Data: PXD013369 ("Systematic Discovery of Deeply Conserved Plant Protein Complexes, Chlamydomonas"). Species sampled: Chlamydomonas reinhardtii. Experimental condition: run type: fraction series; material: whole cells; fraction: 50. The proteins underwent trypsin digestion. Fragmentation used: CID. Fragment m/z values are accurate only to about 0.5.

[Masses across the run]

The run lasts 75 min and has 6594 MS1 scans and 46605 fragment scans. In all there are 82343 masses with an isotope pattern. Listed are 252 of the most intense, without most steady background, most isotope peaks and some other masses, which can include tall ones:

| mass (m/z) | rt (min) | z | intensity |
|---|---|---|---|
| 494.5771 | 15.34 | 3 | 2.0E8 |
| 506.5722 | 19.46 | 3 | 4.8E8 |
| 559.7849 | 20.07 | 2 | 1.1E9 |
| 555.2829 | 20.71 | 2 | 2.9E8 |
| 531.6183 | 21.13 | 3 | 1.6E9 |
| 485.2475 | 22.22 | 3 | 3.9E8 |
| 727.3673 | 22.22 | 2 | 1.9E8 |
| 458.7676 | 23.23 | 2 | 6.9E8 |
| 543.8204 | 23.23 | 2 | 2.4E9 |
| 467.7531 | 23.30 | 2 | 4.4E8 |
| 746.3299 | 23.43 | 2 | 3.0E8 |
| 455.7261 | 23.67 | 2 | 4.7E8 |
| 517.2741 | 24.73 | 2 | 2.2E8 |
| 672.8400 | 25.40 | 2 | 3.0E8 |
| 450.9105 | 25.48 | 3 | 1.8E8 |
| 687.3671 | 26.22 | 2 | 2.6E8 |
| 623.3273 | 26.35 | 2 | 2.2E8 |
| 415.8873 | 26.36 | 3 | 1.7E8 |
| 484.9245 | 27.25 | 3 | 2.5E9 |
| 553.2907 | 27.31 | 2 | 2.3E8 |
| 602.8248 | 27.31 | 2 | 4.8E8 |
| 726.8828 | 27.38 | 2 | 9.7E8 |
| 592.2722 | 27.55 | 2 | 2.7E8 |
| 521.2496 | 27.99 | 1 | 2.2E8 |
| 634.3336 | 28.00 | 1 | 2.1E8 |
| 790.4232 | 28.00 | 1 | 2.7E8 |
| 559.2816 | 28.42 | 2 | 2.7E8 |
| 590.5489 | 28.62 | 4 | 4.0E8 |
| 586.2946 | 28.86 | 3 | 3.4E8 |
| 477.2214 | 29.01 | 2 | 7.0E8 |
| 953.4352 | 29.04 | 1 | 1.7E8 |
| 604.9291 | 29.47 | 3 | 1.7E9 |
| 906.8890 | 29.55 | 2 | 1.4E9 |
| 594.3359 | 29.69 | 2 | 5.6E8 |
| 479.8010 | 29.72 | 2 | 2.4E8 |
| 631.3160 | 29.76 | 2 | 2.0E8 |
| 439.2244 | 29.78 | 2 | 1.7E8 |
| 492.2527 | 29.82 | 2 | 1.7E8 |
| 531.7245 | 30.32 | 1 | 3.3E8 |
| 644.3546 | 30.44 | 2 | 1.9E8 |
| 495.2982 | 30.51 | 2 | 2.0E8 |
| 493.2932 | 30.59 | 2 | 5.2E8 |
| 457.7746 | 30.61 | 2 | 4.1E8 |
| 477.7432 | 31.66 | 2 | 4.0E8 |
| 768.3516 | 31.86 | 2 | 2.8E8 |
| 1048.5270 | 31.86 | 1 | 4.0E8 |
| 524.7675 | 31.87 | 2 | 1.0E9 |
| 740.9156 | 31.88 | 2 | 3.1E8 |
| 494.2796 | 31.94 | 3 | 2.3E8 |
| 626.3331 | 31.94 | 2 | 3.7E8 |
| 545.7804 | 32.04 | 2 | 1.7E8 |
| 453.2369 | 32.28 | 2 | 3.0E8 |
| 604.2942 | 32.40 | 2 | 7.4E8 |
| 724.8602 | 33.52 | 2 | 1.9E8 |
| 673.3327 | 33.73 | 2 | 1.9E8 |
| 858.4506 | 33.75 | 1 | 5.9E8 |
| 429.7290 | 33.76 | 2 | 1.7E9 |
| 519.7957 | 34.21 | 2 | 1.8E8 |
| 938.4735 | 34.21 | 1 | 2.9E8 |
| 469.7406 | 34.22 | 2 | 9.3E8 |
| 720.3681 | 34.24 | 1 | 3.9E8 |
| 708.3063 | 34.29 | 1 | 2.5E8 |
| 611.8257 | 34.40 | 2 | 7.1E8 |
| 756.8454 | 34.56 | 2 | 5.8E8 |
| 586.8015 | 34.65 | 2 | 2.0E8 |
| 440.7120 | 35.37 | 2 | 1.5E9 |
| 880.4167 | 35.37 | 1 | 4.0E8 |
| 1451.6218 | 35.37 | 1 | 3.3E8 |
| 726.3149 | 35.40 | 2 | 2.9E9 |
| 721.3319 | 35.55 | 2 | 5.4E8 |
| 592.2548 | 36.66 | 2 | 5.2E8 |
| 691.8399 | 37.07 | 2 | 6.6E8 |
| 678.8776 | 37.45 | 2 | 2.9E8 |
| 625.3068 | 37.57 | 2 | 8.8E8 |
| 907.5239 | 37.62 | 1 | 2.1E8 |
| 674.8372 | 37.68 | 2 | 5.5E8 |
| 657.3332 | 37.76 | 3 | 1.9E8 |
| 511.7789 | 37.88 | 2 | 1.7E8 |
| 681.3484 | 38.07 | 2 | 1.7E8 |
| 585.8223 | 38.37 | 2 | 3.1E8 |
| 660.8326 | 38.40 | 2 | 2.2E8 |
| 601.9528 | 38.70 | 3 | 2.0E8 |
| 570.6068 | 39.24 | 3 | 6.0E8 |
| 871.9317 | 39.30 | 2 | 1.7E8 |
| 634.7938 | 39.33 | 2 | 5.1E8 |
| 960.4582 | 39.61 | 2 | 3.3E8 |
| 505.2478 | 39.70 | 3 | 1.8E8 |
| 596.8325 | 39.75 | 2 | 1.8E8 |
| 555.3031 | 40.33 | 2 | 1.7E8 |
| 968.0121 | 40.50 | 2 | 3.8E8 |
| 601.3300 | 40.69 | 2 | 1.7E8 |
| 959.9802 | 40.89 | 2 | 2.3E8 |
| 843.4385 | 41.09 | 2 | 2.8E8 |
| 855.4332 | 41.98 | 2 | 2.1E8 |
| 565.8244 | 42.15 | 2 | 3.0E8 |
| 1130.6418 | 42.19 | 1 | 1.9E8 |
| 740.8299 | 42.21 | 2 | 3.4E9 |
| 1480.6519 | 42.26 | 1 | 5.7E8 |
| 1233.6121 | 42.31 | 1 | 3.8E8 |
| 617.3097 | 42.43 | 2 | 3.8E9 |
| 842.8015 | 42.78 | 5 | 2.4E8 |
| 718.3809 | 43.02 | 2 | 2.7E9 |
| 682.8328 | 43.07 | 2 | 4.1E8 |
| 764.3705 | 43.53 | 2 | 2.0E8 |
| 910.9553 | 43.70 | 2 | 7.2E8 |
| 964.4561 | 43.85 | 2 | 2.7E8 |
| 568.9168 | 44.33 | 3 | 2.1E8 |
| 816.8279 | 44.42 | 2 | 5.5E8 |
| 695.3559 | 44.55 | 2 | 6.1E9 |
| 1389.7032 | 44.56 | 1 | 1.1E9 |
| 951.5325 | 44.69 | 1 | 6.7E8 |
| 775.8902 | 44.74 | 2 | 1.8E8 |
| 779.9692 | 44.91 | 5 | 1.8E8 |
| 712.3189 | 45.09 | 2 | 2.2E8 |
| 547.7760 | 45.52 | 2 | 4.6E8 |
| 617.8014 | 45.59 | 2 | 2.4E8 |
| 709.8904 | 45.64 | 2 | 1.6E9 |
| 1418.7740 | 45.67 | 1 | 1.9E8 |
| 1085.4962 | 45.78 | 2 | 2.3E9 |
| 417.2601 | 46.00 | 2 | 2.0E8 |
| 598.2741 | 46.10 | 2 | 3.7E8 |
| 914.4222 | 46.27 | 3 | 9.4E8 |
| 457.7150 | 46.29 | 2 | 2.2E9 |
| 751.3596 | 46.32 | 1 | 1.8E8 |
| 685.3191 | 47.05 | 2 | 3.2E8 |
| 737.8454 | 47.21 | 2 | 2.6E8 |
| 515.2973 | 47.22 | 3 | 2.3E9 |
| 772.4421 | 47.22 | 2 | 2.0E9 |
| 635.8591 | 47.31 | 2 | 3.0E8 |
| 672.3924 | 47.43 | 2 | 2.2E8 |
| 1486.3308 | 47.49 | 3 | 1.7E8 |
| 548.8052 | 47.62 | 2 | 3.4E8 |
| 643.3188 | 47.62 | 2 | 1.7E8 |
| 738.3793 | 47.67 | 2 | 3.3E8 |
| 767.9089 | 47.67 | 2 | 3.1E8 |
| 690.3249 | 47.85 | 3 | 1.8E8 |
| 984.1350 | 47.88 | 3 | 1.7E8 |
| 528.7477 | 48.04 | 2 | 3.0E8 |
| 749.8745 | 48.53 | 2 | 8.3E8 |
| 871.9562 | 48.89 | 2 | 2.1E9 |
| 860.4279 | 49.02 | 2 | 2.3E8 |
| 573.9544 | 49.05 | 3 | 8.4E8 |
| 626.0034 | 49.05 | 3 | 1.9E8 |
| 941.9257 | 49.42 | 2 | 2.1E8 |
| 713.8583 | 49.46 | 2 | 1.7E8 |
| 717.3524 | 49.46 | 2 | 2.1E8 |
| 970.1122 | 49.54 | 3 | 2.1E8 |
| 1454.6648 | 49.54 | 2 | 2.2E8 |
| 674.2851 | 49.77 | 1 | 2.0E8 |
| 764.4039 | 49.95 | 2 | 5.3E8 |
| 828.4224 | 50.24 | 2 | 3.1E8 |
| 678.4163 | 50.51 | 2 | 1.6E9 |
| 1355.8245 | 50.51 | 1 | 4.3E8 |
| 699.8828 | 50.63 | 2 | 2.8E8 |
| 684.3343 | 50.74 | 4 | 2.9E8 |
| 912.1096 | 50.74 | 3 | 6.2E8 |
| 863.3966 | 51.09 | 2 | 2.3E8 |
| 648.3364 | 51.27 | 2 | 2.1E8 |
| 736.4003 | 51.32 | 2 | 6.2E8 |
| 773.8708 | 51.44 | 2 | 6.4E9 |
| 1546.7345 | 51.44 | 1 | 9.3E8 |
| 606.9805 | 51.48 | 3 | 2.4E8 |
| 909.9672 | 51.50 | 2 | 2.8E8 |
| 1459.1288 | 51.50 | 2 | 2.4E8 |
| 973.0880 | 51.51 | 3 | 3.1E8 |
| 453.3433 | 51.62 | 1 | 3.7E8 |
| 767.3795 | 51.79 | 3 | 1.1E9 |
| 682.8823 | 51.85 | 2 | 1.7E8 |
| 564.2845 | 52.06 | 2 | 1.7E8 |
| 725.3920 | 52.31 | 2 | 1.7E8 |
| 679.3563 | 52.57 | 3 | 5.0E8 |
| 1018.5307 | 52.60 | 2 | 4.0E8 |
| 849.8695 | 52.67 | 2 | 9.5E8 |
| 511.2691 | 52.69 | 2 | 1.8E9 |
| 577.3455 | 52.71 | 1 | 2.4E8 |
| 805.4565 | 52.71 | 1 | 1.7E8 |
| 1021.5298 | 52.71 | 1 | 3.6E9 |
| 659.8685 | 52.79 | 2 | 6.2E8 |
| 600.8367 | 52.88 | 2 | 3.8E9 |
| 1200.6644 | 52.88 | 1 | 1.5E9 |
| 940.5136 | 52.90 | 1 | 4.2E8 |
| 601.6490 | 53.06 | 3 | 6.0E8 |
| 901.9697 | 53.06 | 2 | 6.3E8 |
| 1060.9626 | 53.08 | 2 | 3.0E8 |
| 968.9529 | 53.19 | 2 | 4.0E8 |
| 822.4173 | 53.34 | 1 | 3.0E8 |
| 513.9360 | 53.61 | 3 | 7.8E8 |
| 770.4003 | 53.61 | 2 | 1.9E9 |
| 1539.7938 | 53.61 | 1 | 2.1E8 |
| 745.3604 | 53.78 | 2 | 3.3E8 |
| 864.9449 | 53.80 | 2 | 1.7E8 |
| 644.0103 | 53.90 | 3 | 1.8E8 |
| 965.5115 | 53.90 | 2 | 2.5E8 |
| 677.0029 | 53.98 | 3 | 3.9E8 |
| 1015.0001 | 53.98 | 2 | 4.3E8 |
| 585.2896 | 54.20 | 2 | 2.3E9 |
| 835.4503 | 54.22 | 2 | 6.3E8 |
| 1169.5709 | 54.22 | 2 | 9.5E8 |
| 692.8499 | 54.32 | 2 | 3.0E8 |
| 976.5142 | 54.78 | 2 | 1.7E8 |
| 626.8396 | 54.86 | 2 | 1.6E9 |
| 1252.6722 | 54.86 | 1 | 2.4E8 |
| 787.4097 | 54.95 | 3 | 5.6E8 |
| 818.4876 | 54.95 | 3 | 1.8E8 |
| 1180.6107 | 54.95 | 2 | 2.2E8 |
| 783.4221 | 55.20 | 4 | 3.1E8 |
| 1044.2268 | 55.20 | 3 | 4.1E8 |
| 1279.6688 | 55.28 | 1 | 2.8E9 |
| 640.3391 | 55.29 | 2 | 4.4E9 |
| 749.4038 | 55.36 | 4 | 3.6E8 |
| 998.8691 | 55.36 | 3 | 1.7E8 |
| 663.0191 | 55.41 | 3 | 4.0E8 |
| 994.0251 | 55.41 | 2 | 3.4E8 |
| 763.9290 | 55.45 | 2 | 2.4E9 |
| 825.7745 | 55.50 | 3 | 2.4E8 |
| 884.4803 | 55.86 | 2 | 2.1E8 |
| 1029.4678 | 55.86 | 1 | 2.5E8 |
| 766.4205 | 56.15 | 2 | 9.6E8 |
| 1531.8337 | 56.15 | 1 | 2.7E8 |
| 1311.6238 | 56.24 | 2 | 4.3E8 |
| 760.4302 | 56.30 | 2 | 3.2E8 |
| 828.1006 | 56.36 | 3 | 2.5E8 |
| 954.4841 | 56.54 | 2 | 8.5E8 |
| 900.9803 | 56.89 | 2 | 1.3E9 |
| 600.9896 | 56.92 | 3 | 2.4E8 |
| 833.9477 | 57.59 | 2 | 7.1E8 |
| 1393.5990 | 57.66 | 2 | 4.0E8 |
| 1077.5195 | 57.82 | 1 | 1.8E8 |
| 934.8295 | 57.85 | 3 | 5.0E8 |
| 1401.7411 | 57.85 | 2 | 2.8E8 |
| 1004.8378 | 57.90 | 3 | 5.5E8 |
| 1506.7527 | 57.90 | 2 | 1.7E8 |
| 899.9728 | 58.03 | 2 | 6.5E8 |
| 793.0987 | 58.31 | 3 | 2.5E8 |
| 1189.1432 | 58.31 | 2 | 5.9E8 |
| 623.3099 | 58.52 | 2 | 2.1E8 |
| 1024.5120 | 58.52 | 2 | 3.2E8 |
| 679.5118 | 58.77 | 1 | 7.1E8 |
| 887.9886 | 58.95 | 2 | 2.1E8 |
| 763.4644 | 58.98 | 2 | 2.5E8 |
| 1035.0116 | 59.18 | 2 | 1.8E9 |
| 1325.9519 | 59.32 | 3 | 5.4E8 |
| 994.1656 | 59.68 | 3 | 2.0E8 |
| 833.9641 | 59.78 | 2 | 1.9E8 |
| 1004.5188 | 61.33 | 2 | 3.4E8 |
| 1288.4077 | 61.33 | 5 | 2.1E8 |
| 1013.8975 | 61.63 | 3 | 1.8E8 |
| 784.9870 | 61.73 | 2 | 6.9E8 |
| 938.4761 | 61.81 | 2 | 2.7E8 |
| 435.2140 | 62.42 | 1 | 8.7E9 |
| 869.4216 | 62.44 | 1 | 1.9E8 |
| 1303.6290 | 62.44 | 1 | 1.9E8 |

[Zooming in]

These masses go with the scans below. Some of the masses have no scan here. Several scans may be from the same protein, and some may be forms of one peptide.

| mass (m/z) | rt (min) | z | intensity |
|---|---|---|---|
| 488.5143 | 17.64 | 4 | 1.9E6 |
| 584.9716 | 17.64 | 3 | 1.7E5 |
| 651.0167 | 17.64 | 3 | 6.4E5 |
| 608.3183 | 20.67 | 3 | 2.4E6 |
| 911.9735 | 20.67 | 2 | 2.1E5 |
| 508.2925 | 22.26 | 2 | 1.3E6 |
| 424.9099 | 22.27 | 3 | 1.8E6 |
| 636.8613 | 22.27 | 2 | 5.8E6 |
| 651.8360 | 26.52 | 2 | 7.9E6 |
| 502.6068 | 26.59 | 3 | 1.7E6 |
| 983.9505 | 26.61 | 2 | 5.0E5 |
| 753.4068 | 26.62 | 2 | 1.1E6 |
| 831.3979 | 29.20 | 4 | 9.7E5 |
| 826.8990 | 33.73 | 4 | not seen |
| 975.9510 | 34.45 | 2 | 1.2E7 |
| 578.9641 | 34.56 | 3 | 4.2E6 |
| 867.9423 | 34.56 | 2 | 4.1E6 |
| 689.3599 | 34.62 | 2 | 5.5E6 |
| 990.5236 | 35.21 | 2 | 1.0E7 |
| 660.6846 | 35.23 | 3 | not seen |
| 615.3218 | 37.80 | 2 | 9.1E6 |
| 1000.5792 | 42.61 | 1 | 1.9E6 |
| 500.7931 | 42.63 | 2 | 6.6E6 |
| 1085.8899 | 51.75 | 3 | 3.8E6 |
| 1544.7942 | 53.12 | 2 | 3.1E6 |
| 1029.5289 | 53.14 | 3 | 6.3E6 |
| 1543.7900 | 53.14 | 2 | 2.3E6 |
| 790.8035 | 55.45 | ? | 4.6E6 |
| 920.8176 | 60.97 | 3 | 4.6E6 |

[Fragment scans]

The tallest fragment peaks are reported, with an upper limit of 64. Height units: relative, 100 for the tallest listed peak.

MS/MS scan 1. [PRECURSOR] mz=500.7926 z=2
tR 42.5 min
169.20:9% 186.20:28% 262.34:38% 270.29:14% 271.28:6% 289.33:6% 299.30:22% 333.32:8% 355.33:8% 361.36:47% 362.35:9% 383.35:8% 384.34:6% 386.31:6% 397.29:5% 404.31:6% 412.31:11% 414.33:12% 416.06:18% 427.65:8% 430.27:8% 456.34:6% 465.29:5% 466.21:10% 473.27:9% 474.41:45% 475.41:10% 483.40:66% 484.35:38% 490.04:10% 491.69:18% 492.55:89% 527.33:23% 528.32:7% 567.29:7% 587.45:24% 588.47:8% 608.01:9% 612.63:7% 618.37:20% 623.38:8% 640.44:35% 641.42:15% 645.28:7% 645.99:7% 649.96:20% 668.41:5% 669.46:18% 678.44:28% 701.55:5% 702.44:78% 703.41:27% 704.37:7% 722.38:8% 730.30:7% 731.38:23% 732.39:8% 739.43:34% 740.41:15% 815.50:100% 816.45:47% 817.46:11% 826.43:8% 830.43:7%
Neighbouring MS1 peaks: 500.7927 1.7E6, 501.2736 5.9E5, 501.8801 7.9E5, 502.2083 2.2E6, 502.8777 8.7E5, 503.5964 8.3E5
Peak assignments:
  262.34 y2
  361.36 y3
  474.41 y4
  587.45 y5
  702.44 y6
  815.50 y7
  186.20 b2
  299.30 b3
  414.33 b4
  527.33 b5
  640.44 b6
  739.43 b7
  826.43 b8
  456.34 y4-H2O
  169.20 b2-NH3
  397.29 b4-NH3
  623.38 b6-NH3
  722.38 b7-NH3
  386.31 a4
  362.35 y3 13C
  475.41 y4 13C
  528.32 b5 13C
  588.47 y5 13C
  641.42 b6 13C
  703.41 y6 13C
  740.41 b7 13C
  816.45 y7 13C
Proposed sequence: GQLDLLVSR
Estimated probability: 0.99

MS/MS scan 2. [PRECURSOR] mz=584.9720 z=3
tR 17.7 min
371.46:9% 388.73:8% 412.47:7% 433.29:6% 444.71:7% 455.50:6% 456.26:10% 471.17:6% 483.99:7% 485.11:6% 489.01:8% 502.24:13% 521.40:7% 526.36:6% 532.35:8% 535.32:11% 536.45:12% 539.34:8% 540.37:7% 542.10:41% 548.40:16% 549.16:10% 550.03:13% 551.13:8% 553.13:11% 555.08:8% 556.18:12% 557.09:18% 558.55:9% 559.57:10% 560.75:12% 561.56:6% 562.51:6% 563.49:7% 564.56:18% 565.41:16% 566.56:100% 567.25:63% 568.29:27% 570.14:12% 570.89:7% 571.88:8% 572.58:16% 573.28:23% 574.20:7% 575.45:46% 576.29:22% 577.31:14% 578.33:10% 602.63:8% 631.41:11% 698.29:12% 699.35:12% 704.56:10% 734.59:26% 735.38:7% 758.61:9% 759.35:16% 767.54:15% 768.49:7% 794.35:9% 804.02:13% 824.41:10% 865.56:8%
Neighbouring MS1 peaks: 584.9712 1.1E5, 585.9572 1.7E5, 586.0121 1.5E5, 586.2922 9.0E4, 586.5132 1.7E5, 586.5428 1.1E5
Peak assignments:
  502.24 y4
  631.41 y5
  759.35 y6
  559.57 y10(2+)
  734.59 y14(2+)
  542.10 y15(3+)
  539.34 b5
  794.35 b8
  865.56 b9
  433.29 b9(2+)
Proposed sequence: ERPVGPSAAEQEAQRK
Estimated probability: 0.99

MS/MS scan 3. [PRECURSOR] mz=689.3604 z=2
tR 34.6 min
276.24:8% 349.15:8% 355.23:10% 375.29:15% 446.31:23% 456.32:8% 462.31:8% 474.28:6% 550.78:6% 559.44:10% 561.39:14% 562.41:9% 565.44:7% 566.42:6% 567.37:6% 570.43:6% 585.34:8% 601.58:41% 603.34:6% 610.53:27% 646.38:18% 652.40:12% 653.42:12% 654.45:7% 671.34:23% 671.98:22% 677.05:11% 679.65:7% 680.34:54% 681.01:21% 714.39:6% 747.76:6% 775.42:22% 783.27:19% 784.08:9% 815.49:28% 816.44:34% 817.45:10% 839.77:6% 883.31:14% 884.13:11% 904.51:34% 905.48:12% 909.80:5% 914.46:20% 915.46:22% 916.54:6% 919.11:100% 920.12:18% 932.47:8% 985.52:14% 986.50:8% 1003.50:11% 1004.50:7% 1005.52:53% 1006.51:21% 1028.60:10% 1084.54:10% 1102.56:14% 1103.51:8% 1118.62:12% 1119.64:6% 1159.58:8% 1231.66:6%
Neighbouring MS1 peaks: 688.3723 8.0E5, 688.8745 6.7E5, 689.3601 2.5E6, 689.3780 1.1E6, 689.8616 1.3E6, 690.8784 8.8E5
Peak assignments:
  276.24 y2
  375.29 y3
  446.31 y4
  559.44 y5
  646.38 y6
  775.42 y7
  904.51 y8
  1005.52 y9
  1118.62 y10
  610.53 y11(2+)
  474.28 b5
  603.34 b6
  932.47 b9
  1003.50 b10
  1102.56 b11
  1231.66 b12
  550.78 y10-H2O(2+)
  601.58 y11-H2O(2+)
  355.23 b4-H2O
  456.32 b5-H2O
  585.34 b6-H2O
  714.39 b7-H2O
  914.46 b9-H2O
  985.52 b10-H2O
  1084.54 b11-H2O
  680.34 precursor-H2O(2+)
  905.48 y8 13C
  986.50 b10-H2O 13C
  1004.50 b10 13C
  1006.51 y9 13C
  1103.51 b11 13C
  1119.64 y10 13C
Proposed sequence: SATLTEESLAVEK
Estimated probability: 0.99

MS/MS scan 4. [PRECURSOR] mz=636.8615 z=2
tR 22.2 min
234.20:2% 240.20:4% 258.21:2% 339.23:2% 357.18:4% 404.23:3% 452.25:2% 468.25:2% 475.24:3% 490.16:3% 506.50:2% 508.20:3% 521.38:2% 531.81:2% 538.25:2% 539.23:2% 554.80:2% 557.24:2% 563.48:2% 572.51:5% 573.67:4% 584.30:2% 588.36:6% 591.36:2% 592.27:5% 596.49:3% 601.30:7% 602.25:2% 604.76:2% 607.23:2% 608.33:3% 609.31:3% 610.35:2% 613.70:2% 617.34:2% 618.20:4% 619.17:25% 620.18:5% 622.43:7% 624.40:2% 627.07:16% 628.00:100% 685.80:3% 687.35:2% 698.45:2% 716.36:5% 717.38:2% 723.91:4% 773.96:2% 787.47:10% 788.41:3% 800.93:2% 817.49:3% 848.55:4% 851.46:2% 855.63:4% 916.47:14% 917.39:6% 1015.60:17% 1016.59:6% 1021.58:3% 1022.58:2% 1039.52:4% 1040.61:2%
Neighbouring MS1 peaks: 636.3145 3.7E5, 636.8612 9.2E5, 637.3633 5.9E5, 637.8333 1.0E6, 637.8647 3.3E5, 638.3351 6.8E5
Peak assignments:
  234.20 y2
  404.23 y4
  475.24 y5
  588.36 y6
  716.36 y7
  787.47 y8
  916.47 y9
  1015.60 y10
  357.18 b3
  1039.52 b10
  698.45 y7-H2O
  240.20 b2-H2O
  339.23 b3-H2O
  468.25 b4-H2O
  539.23 b5-H2O
  851.46 b8-H2O
  1021.58 b10-H2O
  628.00 precursor-H2O(2+)
  717.38 y7 13C
  788.41 y8 13C
  917.39 y9 13C
  1016.59 y10 13C
  1040.61 b10 13C
Proposed sequence: EKVEAQLAAVSK
Estimated probability: 0.99

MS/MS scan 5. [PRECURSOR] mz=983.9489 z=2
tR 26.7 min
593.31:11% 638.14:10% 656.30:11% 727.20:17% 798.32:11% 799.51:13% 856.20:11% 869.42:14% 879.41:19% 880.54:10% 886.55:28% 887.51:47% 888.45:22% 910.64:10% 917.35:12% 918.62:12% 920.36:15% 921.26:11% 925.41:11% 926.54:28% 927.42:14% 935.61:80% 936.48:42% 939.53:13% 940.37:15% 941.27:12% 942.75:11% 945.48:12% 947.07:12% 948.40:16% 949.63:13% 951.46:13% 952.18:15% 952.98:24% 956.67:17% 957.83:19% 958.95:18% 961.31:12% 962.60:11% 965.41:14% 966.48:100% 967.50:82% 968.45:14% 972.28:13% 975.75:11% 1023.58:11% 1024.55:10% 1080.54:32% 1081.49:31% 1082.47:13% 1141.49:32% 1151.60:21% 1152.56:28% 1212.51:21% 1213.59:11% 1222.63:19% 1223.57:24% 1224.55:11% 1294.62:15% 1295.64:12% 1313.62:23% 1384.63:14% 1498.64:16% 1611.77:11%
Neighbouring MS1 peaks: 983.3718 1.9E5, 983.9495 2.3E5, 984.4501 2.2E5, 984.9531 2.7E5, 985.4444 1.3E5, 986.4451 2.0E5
Peak assignments:
  593.31 y7
  879.41 y11
  966.48 y12
  1023.58 y13
  1080.54 y14
  1151.60 y15
  1222.63 y16
  887.51 b10
  656.30 b7-H2O
  798.32 b9-H2O
  869.42 b10-H2O
  926.54 b11-H2O
  880.54 y11 13C
  888.45 b10 13C
  927.42 b11-H2O 13C
Proposed sequence: EPAM(+15.99)ASAAAAGGSGSAAGFGGAGK
Estimated probability: 0.90

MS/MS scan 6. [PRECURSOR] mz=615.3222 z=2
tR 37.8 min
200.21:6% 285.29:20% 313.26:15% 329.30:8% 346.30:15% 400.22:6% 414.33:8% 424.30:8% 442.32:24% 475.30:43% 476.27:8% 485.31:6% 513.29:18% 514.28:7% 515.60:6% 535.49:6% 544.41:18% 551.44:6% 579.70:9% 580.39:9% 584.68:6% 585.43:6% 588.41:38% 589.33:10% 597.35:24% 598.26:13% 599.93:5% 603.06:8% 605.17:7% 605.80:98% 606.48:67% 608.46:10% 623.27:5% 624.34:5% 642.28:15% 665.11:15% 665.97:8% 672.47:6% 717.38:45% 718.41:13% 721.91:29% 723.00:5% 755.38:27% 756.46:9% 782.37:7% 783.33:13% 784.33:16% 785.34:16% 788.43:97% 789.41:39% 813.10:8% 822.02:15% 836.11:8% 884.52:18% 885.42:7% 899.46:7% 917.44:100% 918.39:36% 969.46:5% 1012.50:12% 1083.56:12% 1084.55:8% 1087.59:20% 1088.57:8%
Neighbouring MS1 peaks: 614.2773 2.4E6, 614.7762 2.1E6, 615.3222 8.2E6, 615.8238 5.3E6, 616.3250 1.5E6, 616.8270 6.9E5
Peak assignments:
  346.30 y3
  475.30 y4
  588.41 y5
  717.38 y6
  788.43 y7
  917.44 y8
  1087.59 y10
  544.41 y10(2+)
  313.26 b4
  442.32 b5
  513.29 b6
  642.28 b7
  755.38 b8
  884.52 b9
  1012.50 b10
  1083.56 b11
  329.30 y3-NH3
  899.46 y8-H2O
  424.30 b5-H2O
  624.34 b7-H2O
  285.29 a4
  414.33 a5
  485.31 a6
  606.48 precursor-H2O(2+)
  476.27 y4 13C
  514.28 b6 13C
  589.33 y5 13C
  718.41 y6 13C
  756.46 b8 13C
  789.41 y7 13C
  885.42 b9 13C
  918.39 y8 13C
  1084.55 b11 13C
  1088.57 y10 13C
Proposed sequence: AAGLEAELEQAK
Estimated probability: 0.99

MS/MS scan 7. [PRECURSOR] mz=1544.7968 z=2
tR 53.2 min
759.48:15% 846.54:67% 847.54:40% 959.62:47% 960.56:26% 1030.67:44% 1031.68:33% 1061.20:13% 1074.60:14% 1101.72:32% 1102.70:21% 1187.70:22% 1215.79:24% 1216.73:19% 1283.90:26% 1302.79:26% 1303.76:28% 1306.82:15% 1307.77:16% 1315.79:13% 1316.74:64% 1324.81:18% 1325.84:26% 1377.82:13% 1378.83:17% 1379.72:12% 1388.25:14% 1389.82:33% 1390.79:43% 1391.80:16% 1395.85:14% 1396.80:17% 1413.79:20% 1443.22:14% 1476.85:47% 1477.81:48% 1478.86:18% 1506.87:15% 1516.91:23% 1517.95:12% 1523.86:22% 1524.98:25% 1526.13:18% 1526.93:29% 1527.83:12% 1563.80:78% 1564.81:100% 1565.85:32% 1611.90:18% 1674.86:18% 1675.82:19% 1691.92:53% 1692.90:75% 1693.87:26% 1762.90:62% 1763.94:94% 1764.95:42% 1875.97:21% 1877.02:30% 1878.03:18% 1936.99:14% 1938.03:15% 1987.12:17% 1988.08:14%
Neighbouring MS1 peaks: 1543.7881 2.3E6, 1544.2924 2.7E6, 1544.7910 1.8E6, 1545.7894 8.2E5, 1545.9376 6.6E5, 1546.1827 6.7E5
Peak assignments:
  759.48 y7
  846.54 y8
  959.62 y9
  1030.67 y10
  1101.72 y11
  1215.79 y12
  1302.79 y13
  1389.82 y14
  1476.85 y15
  1563.80 y16
  1691.92 y17
  1762.90 y18
  1875.97 y19
  1324.81 b13
  1395.85 b14
  1523.86 b15
  1674.86 y17-NH3
  1987.12 y20-NH3
  1306.82 b13-H2O
  1307.77 b13-NH3
  1377.82 b14-H2O
  1378.83 b14-NH3
  1506.87 b15-NH3
  847.54 y8 13C
  960.56 y9 13C
  1031.68 y10 13C
  1102.70 y11 13C
  1216.73 y12 13C
  1379.72 b14-NH3 13C
  1477.81 y15 13C
  1524.98 b15 13C
  1675.82 y17-NH3 13C
  1877.02 y19 13C
  1988.08 y20-NH3 13C
Proposed sequence: ALQGTVVGLEDQLAQSSSSNAALSQQASGLR picked at isotope +2
Estimated probability: 0.75
Not ruled out: ALQGTVVGLEDQLAQSSSSN(+0.98)AALSQQASGLR picked at isotope +1 (prob. 0.10); something unlisted (prob. 0.15)

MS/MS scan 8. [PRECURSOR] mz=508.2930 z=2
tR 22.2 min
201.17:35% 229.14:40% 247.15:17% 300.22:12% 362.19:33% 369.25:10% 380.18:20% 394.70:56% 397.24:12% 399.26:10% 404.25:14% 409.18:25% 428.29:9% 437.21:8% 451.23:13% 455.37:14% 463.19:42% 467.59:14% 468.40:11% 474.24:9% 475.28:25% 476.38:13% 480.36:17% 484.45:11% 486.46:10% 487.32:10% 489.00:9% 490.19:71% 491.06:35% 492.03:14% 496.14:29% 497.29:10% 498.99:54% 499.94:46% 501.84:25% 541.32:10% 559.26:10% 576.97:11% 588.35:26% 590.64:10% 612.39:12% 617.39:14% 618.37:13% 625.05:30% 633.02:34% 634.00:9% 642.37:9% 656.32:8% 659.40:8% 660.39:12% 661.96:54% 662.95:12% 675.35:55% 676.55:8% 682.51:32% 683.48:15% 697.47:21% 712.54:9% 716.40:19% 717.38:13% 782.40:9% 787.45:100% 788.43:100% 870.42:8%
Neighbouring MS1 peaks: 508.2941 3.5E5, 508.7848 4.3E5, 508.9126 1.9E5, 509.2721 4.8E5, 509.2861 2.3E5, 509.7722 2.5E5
Compared with scan 4, the neutral mass is about 257.14 Da lighter. Shared peaks include scan 4's y4, y5, y6, y7 and y8. Moved by the same mass: that scan's b10 to 782.40 (b8 here).
Peak assignments:
  404.25 y4
  475.28 y5
  588.35 y6
  716.40 y7
  787.45 y8
  394.70 y8(2+)
  229.14 b2
  300.22 b3
  428.29 b4
  541.32 b5
  612.39 b6
  782.40 b8
  201.17 a2
  498.99 precursor-H2O(2+)
Proposed sequence: VEAQLAAVSK
Estimated probability: 0.99

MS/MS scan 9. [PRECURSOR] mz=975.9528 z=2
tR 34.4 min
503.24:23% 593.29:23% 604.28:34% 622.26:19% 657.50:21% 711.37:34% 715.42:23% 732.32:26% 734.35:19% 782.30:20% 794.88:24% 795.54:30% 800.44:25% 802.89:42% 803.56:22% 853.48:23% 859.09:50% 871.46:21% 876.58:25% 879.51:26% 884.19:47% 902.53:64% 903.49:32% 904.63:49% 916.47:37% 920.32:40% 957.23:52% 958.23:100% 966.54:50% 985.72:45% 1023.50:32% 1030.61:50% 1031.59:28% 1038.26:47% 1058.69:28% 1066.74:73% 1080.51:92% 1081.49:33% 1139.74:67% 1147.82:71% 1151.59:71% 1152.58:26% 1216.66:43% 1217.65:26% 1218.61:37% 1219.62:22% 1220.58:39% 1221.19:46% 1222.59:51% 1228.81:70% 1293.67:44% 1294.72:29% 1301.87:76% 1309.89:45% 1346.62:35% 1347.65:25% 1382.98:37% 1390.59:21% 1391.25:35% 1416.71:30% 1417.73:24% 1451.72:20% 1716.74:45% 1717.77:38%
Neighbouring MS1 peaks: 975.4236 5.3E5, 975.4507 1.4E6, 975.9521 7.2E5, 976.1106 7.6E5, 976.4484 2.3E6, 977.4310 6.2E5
Compared with scan 5, the neutral mass is about 15.99 Da lighter. Recurring here: scan 5's y7, y11, y12, y13, y14, y15 and y16. Shifted by that mass: that scan's b10 to 871.46.
Peak assignments:
  593.29 y7
  879.51 y11
  966.54 y12
  1023.50 y13
  1080.51 y14
  1151.59 y15
  1222.59 y16
  1293.67 y17
  1451.72 y19
  800.44 b9
  871.46 b10
  1216.66 b15
  503.24 y13-H2O(2+)
  711.37 b8-H2O
  782.30 b9-H2O
  853.48 b10-H2O
  1081.49 y14 13C
  1152.58 y15 13C
  1217.65 b15 13C
  1294.72 y17 13C
Proposed sequence: EPAMASAAAAGGSGSAAGFGGAGK
Estimated probability: 0.90

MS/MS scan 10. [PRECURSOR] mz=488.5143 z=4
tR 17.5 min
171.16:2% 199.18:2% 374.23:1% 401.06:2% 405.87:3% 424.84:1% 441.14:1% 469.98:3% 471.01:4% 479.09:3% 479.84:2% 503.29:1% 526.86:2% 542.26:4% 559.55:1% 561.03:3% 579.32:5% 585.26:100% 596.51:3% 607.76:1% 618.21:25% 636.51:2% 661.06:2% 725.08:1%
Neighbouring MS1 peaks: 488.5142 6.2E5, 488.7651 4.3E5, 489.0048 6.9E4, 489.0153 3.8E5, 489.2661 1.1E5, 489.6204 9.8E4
Peak assignments:
  405.87 y11(3+)
  542.26 y15(3+)
  585.26 y16(3+)
  618.21 y17(3+)
  199.18 b2
  661.06 b13(2+)
  171.16 a2
Proposed sequence: VVERPVGPSAAEQEAQRK
Estimated probability: 0.99

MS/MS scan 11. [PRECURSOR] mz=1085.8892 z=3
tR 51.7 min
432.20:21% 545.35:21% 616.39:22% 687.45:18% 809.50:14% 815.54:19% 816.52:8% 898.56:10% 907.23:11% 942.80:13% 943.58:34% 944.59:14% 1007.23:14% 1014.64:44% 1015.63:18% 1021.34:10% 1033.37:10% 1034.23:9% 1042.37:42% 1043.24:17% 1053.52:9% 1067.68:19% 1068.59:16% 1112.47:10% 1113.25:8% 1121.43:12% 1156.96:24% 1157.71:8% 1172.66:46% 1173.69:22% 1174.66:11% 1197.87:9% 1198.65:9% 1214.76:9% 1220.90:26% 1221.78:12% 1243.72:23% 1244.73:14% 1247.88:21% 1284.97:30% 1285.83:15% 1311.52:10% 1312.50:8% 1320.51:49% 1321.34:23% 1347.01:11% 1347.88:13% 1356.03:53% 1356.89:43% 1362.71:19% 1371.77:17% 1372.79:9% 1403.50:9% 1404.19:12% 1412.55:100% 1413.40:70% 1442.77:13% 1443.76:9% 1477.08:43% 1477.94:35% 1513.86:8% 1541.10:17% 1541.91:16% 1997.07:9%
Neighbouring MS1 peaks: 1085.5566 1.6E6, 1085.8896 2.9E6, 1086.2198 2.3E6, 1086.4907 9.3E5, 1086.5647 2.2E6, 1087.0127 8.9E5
Peak assignments:
  432.20 y3
  545.35 y4
  616.39 y5
  687.45 y6
  815.54 y7
  943.58 y8
  1014.64 y9
  1172.66 y11
  1243.72 y12
  1371.77 y13
  1442.77 y14
  1513.86 y15
  1214.76 b10
  1007.23 b18(2+)
  1042.37 b19(2+)
  1121.43 b21(2+)
  1156.96 b22(2+)
  1284.97 b24(2+)
  1320.51 b25(2+)
  1356.03 b26(2+)
  1412.55 b27(2+)
  1477.08 b28(2+)
  1067.68 y10-H2O
  898.56 b16-H2O(2+)
  816.52 y7 13C
  944.59 y8 13C
  1015.63 y9 13C
  1173.69 y11 13C
  1244.73 y12 13C
  1372.79 y13 13C
  1443.76 y14 13C
Proposed sequence: KQFEALQQQLQEAQ(+0.98)AAAQASAAQQAALEQR
Estimated probability: 0.30
Not ruled out: KQFEALQQQLQ(+0.98)EAQAAAQASAAQQAALEQR (prob. 0.20); KQ(+0.98)FEALQQQLQEAQAAAQASAAQQAALEQR (prob. 0.10); KQFEALQ(+0.98)QQLQEAQAAAQASAAQQAALEQR (prob. 0.10); something unlisted (prob. 0.30)

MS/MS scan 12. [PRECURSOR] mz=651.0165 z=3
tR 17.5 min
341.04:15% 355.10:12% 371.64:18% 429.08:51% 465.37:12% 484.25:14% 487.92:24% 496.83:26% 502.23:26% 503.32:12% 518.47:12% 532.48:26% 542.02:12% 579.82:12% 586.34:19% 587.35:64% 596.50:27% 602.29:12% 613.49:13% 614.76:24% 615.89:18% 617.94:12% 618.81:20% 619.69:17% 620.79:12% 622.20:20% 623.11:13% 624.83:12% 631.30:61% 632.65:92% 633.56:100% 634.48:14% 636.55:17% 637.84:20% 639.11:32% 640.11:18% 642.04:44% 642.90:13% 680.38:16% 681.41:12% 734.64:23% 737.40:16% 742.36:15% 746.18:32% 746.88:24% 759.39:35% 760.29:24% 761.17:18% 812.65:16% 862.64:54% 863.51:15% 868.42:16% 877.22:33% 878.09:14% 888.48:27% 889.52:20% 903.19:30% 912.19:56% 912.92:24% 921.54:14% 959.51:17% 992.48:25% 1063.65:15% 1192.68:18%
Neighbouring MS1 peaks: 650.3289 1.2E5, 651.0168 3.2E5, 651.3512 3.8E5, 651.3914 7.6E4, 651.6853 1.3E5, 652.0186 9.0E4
Against scan 2, this peptide measures about 198.13 Da heavier. The two peak together, so the shorter may have broken off the longer in the ion source. Shared peaks include that scan's y4, y5, y6 and y14(2+). Shifted by that mass, divided by the ion's charge: that scan's b5 to 737.40 (b7 here), b8 to 992.48 (b10 here), b9(2+) to 532.48 (b11(2+) here).
Peak assignments:
  502.23 y4
  631.30 y5
  759.39 y6
  888.48 y7
  959.51 y8
  636.55 y12(2+)
  734.64 y14(2+)
  812.65 y15(2+)
  877.22 y16(2+)
  484.25 b4
  680.38 b6
  737.40 b7
  921.54 b9
  992.48 b10
  496.83 b10(2+)
  532.48 b11(2+)
  1192.68 b12
  903.19 b17(2+)
  742.36 y6-NH3
  487.92 b10-H2O(2+)
  503.32 y4 13C
  889.52 y7 13C
Proposed sequence: VVERPVGPSAAEQEAQRK
Estimated probability: 0.99

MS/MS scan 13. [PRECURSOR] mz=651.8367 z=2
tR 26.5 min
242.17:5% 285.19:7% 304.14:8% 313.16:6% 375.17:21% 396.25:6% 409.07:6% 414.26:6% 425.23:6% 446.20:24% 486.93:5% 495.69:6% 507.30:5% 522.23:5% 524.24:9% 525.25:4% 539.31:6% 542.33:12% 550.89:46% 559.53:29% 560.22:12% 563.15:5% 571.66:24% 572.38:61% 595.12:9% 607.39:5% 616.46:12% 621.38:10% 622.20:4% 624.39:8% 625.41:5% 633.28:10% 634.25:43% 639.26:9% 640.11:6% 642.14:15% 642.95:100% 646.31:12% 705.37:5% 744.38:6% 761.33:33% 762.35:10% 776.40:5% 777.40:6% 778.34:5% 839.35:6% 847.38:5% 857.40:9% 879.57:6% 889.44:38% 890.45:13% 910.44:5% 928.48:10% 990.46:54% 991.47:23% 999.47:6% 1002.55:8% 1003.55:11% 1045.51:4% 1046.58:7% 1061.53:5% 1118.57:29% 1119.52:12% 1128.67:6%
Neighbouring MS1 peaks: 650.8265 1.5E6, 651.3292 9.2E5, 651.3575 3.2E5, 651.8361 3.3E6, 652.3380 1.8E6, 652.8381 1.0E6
Peak assignments:
  304.14 y2
  375.17 y3
  446.20 y4
  646.31 y6
  761.33 y7
  889.44 y8
  990.46 y9
  495.69 y9(2+)
  1061.53 y10
  1118.57 y11
  560.22 y11(2+)
  616.46 y12(2+)
  242.17 b3
  313.16 b4
  414.26 b5
  542.33 b6
  857.40 b9
  928.48 b10
  999.47 b11
  1128.67 b12
  550.89 y11-H2O(2+)
  396.25 b5-H2O
  524.24 b6-H2O
  639.26 b7-H2O
  839.35 b9-H2O
  910.44 b10-H2O
  285.19 a4
  642.95 precursor-H2O(2+)
  762.35 y7 13C
  890.45 y8 13C
  991.47 y9 13C
  1119.52 y11 13C
Proposed sequence: ALGATQDSLAAER
Estimated probability: 0.99

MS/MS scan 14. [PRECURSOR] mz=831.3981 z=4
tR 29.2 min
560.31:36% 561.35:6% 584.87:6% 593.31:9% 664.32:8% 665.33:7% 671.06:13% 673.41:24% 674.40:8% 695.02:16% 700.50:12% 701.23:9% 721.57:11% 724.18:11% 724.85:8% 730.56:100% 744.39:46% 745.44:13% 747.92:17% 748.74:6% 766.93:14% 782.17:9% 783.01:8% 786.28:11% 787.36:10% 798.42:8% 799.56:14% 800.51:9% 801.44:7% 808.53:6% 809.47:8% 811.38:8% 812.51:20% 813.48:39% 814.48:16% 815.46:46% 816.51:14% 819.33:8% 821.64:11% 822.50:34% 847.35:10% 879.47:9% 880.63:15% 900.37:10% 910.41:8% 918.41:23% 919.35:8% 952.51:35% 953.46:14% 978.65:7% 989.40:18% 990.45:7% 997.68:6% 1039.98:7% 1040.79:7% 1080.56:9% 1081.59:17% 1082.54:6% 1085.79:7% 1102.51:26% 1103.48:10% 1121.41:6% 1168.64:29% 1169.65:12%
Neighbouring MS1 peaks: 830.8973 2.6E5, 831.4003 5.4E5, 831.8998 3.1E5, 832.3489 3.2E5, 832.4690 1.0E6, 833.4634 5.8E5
Peak assignments:
  593.31 y7
  664.32 y8
  822.50 y10
  879.47 y11
  1080.56 y14
  1085.79 b22(2+)
Proposed sequence: AAEEVKTEEAAPKEPAM(+15.99)ASAAAAGGSGSAAGFGGAGK picked at isotope +2
Estimated probability: 0.50
Not ruled out: something unlisted (prob. 0.50)

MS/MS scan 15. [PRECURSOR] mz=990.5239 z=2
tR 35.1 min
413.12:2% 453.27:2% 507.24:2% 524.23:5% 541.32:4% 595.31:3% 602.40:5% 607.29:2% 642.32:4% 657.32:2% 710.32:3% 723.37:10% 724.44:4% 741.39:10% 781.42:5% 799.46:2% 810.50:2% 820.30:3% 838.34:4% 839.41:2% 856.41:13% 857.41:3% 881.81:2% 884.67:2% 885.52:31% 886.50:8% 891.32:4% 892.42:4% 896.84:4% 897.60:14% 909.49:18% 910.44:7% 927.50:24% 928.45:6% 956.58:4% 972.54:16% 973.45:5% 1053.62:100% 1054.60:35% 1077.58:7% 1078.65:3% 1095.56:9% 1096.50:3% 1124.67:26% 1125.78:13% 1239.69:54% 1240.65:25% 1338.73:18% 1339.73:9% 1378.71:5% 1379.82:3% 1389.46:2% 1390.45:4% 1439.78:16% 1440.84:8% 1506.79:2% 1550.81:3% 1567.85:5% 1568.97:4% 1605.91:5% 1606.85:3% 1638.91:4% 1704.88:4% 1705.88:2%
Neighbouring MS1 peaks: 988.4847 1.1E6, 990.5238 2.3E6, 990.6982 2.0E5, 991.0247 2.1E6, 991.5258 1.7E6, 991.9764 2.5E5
Peak assignments:
  602.40 y5
  885.52 y8
  956.58 y9
  1053.62 y10
  1124.67 y11
  1239.69 y12
  1338.73 y13
  1439.78 y14
  1567.85 y15
  1638.91 y16
  413.12 b5
  541.32 b6
  642.32 b7
  741.39 b8
  856.41 b9
  927.50 b10
  1095.56 b12
  1378.71 b15
  1506.79 b16
  1605.91 b17
  1704.88 b18
  1550.81 y15-NH3
  524.23 b6-NH3
  723.37 b8-H2O
  838.34 b9-H2O
  909.49 b10-H2O
  1077.58 b12-H2O
  857.41 b9 13C
  886.50 y8 13C
  928.45 b10 13C
  1054.60 y10 13C
  1096.50 b12 13C
  1125.78 y11 13C
  1240.65 y12 13C
  1339.73 y13 13C
  1379.82 b15 13C
  1440.84 y14 13C
  1568.97 y15 13C
  1606.85 b17 13C
  1705.88 b18 13C
Proposed sequence: AQAAAQTVDAPAPSVQVVEK
Estimated probability: 0.99

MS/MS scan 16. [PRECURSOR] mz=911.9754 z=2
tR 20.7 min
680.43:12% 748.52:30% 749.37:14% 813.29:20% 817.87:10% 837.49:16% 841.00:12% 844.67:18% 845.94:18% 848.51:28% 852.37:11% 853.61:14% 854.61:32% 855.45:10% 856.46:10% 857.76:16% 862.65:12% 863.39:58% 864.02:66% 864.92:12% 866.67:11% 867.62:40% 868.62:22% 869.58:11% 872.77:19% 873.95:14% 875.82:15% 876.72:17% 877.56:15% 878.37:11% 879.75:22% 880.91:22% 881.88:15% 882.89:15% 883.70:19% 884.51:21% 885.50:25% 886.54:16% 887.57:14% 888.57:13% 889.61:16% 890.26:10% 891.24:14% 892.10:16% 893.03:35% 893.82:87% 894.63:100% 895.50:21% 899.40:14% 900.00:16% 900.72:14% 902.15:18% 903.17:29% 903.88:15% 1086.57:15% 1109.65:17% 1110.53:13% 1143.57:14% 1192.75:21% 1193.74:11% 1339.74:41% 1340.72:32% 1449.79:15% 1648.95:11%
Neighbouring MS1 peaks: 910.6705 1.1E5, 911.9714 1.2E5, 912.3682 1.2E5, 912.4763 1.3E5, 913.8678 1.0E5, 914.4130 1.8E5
Relative to scan 12, this peptide measures about 128.09 Da lighter. Recurring here: that scan's b6 and b12. Shifted by that mass, divided by the ion's charge: scan 12's y15(2+) to 748.52 (y14(2+) here).
Peak assignments:
  1086.57 y10
  1143.57 y11
  1339.74 y13
  748.52 y14(2+)
  862.65 y16(2+)
  680.43 b6
  1192.75 b12
  1449.79 b14
  1648.95 b16
  884.51 y8-H2O
  885.50 y8-NH3
  903.17 precursor-H2O(2+)
  886.54 y8-NH3 13C
  1193.74 b12 13C
  1340.72 y13 13C
Proposed sequence: VVERPVGPSAAEQEAQR
Estimated probability: 0.99

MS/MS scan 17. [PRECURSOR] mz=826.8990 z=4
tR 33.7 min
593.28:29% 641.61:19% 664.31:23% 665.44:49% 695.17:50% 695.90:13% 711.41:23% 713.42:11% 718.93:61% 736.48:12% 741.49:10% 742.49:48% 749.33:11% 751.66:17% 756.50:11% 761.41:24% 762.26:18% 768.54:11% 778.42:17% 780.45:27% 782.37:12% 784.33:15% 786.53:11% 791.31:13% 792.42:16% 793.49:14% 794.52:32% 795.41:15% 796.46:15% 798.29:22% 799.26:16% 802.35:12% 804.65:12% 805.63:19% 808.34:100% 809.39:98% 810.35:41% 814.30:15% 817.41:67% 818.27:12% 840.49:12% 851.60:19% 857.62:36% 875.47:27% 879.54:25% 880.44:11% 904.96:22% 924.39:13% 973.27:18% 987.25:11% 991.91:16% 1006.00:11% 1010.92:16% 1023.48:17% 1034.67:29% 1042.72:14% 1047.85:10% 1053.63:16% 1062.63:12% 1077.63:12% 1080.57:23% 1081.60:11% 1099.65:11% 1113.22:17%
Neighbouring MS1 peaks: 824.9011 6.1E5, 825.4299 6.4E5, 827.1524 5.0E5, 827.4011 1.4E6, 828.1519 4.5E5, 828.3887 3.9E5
Relative to scan 9, this peptide measures about 1353.68 Da heavier. The peaks in common include scan 9's y7, y11, y13 and y14.
Peak assignments:
  593.28 y7
  664.31 y8
  879.54 y11
  1023.48 y13
  1080.57 y14
  695.17 b21(3+)
  1077.63 b22(2+)
  718.93 b22(3+)
  1113.22 b23(2+)
  857.62 b28(3+)
  711.41 b7-H2O
  742.49 b14(2+) or b23(3+)
  880.44 y11 13C
  1081.60 y14 13C
Proposed sequence: AAEEVKTEEAAPKEPAMASAAAAGGSGSAAGFGGAGK
Estimated probability: 0.99

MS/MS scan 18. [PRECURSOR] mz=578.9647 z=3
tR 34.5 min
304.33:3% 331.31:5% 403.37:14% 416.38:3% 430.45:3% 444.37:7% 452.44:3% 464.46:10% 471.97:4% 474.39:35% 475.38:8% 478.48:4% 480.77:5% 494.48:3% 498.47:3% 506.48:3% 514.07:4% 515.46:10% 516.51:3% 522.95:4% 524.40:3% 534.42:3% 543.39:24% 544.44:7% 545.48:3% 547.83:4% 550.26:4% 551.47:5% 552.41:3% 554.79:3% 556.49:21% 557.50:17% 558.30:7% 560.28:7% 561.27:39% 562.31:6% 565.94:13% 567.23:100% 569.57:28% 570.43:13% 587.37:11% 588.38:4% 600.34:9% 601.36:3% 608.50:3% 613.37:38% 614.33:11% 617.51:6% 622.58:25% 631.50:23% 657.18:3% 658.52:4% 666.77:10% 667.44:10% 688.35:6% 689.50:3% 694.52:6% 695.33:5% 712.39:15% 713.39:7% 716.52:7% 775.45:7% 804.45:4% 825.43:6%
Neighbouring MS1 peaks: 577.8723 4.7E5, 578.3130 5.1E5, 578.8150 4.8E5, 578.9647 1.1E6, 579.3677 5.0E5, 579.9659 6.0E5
Peak assignments:
  304.33 y2
  403.37 y3
  474.39 y4
  587.37 y5
  775.45 y7
  631.50 b11(2+)
  666.77 b12(2+)
  600.34 b5-NH3
  515.46 b9-H2O(2+)
  565.94 b10-H2O(2+)
  622.58 b11-H2O(2+)
  475.38 y4 13C
  588.38 y5 13C
  601.36 b5-NH3 13C
Proposed sequence: EKTEEELTSTIAVER
Estimated probability: 0.99

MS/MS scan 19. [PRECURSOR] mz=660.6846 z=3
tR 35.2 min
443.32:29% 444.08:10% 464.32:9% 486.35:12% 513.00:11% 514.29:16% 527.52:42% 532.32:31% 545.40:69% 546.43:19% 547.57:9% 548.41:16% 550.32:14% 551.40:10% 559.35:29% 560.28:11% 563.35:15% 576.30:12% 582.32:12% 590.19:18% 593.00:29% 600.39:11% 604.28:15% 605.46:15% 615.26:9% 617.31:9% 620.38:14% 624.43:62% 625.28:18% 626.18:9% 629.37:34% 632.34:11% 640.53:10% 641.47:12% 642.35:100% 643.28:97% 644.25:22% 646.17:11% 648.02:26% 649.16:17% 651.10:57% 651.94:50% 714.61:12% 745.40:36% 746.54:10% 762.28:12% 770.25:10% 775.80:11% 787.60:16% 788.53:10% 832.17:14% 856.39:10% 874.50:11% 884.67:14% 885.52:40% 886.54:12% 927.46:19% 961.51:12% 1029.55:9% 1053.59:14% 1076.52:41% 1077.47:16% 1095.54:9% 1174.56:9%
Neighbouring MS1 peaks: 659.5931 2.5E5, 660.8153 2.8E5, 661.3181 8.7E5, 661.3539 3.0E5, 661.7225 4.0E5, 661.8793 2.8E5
The same neutral mass as scan 15, in a different charge state and at about the same time. Shared peaks include that scan's b7, b9, b10, b12, y8 and y10.
Peak assignments:
  885.52 y8
  1053.59 y10
  527.52 y10(2+)
  620.38 y12(2+)
  642.35 b7
  856.39 b9
  927.46 b10
  464.32 b10(2+)
  513.00 b11(2+)
  1095.54 b12
  548.41 b12(2+)
  640.53 b14(2+)
  886.54 y8 13C
Proposed sequence: AQAAAQTVDAPAPSVQVVEK
Estimated probability: 0.90

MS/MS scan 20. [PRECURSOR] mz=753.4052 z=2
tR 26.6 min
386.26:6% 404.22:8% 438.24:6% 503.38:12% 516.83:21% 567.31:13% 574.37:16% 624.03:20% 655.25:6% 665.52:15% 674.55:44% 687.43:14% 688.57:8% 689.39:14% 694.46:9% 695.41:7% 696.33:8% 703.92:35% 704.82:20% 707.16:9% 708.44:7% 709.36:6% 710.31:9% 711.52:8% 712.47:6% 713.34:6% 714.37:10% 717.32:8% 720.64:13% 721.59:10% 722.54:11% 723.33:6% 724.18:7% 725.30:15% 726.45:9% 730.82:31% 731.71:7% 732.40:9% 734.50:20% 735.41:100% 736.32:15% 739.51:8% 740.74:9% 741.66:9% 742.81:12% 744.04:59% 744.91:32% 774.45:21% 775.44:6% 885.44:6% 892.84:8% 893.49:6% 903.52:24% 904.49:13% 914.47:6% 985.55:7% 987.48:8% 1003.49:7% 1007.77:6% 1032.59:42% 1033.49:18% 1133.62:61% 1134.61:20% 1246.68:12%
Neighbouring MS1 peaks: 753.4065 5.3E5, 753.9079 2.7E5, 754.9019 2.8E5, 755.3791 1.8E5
Compared with scan 3, this peptide measures about 128.09 Da heavier. The peaks in common include scan 3's b10. Moved by the same mass: that scan's y2 to 404.22 (y3 here), y3 to 503.38 (y4 here), y4 to 574.37 (y5 here), y5 to 687.43 (y6 here), y6 to 774.45 (y7 here).
Peak assignments:
  404.22 y3
  503.38 y4
  574.37 y5
  687.43 y6
  774.45 y7
  903.52 y8
  1032.59 y9
  516.83 y9(2+)
  1133.62 y10
  567.31 y10(2+)
  1246.68 y11
  624.03 y11(2+)
  674.55 y12(2+)
  732.40 b7
  1003.49 b10
  386.26 y3-H2O
  885.44 y8-H2O
  714.37 b7-H2O
  914.47 b9-H2O
  985.55 b10-H2O
  744.04 precursor-H2O(2+)
  688.57 y6 13C
  775.44 y7 13C
  904.49 y8 13C
  1033.49 y9 13C
  1134.61 y10 13C
Proposed sequence: SATLTEESLAVEKK
Estimated probability: 0.99

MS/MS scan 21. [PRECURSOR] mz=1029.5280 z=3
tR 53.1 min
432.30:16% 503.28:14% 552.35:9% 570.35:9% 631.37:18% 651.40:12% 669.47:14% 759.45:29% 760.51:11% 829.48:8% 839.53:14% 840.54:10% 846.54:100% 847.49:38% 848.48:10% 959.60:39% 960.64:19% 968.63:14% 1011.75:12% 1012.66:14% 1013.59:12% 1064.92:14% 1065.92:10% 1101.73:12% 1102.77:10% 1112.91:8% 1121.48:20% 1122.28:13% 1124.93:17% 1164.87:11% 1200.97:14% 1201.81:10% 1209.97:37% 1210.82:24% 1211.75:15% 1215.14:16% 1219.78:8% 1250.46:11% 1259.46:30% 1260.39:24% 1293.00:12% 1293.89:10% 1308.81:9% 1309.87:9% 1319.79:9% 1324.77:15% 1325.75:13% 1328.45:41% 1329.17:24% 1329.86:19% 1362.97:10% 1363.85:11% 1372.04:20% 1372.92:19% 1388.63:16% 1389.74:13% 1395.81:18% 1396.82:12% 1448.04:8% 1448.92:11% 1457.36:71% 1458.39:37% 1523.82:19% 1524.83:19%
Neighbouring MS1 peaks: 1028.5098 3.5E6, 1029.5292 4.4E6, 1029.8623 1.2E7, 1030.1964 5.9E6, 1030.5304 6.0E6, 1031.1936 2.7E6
Peak assignments:
  432.30 y4
  503.28 y5
  631.37 y6
  759.45 y7
  959.60 y9
  1101.73 y11
  1389.74 y14
  1124.93 y22(2+)
  1209.97 y24(2+)
  1259.46 y25(2+)
  1308.81 y26(2+)
  570.35 b6
  669.47 b7
  839.53 b9
  968.63 b10
  1324.77 b13
  1395.81 b14
  1523.82 b15
  1164.87 b24(2+)
  1293.00 b26(2+)
  1328.45 b27(2+)
  1372.04 b28(2+)
  829.48 y8-NH3
  552.35 b6-H2O
  651.40 b7-H2O
  1219.78 b25-H2O(2+)
  846.54 y8 or y17(2+)
  760.51 y7 13C
  960.64 y9 13C
  1102.77 y11 13C
  1325.75 b13 13C
  1396.82 b14 13C
  1524.83 b15 13C
Proposed sequence: ALQGTVVGLEDQLAQSSSSNAALSQQASGLR
Estimated probability: 0.99

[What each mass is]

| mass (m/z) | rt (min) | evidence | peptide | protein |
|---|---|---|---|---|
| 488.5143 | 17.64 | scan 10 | VVERPVGPSAAEQEAQRK | Uncharacterized protein (A0A2K3DPC8) |
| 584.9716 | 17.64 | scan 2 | ERPVGPSAAEQEAQRK | Uncharacterized protein (A0A2K3DPC8) |
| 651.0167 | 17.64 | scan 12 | VVERPVGPSAAEQEAQRK | Uncharacterized protein (A0A2K3DPC8) |
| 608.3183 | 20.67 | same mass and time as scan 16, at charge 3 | VVERPVGPSAAEQEAQR | Uncharacterized protein (A0A2K3DPC8) |
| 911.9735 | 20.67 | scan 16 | VVERPVGPSAAEQEAQR | Uncharacterized protein (A0A2K3DPC8) |
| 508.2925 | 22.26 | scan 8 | VEAQLAAVSK | Uncharacterized protein (A0A2K3DPC8) |
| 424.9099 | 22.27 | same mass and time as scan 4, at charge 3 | EKVEAQLAAVSK | Uncharacterized protein (A0A2K3DPC8) |
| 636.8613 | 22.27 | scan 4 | EKVEAQLAAVSK | Uncharacterized protein (A0A2K3DPC8) |
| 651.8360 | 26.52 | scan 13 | ALGATQDSLAAER | Uncharacterized protein (A0A2K3DPC8) |
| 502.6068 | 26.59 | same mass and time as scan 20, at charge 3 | SATLTEESLAVEKK | Uncharacterized protein (A0A2K3DPC8) |
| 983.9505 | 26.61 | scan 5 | EPAM(+15.99)ASAAAAGGSGSAAGFGGAGK | Uncharacterized protein (A0A2K3DPC8) |
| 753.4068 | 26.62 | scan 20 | SATLTEESLAVEKK | Uncharacterized protein (A0A2K3DPC8) |
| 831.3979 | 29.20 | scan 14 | AAEEVKTEEAAPKEPAM(+15.99)ASAAAAGGSGSAAGFGGAGK picked at isotope +2 (uncertain) | Uncharacterized protein (A0A2K3DPC8), if the peptide is right |
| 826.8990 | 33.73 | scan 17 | AAEEVKTEEAAPKEPAMASAAAAGGSGSAAGFGGAGK | Uncharacterized protein (A0A2K3DPC8) |
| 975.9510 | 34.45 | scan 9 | EPAMASAAAAGGSGSAAGFGGAGK | Uncharacterized protein (A0A2K3DPC8) |
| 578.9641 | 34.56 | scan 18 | EKTEEELTSTIAVER | Uncharacterized protein (A0A2K3DPC8) |
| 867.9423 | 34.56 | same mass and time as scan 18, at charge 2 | EKTEEELTSTIAVER | Uncharacterized protein (A0A2K3DPC8) |
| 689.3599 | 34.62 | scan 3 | SATLTEESLAVEK | Uncharacterized protein (A0A2K3DPC8) |
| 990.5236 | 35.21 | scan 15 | AQAAAQTVDAPAPSVQVVEK | Uncharacterized protein (A0A2K3DPC8) |
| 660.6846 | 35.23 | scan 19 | AQAAAQTVDAPAPSVQVVEK | Uncharacterized protein (A0A2K3DPC8) |
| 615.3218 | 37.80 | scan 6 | AAGLEAELEQAK | Uncharacterized protein (A0A2K3DPC8) |
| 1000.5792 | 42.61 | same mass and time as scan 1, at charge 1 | GQLDLLVSR | Uncharacterized protein (A0A2K3DPC8) |
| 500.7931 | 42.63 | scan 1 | GQLDLLVSR | Uncharacterized protein (A0A2K3DPC8) |
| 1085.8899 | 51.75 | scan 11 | KQFEALQQQLQEAQ(+0.98)AAAQASAAQQAALEQR (only a guess) | Uncharacterized protein (A0A2K3DPC8), if the peptide is right |
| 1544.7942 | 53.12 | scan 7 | ALQGTVVGLEDQLAQSSSSNAALSQQASGLR picked at isotope +2 (uncertain) | Uncharacterized protein (A0A2K3DPC8), if the peptide is right |
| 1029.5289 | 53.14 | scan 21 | ALQGTVVGLEDQLAQSSSSNAALSQQASGLR | Uncharacterized protein (A0A2K3DPC8) |
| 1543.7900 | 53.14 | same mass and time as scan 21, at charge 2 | ALQGTVVGLEDQLAQSSSSNAALSQQASGLR | Uncharacterized protein (A0A2K3DPC8) |
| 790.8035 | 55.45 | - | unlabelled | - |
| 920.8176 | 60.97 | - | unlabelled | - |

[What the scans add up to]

- Scans 1, 2, 3, 4, 5, 6, 8, 9, 10, 12, 13, 15, 16, 17, 18, 19, 20 and 21: 15 peptides of Uncharacterized protein (CHLRE_06g278255v5, A0A2K3DPC8). These scans cover residues 168-187, 192-209, 285-299, 354-367, 528-539, 569-580, 592-622, 631-643, 852-860 and 989-1025 of its 1033 residues. Scans 7, 11 and 14 may belong here too.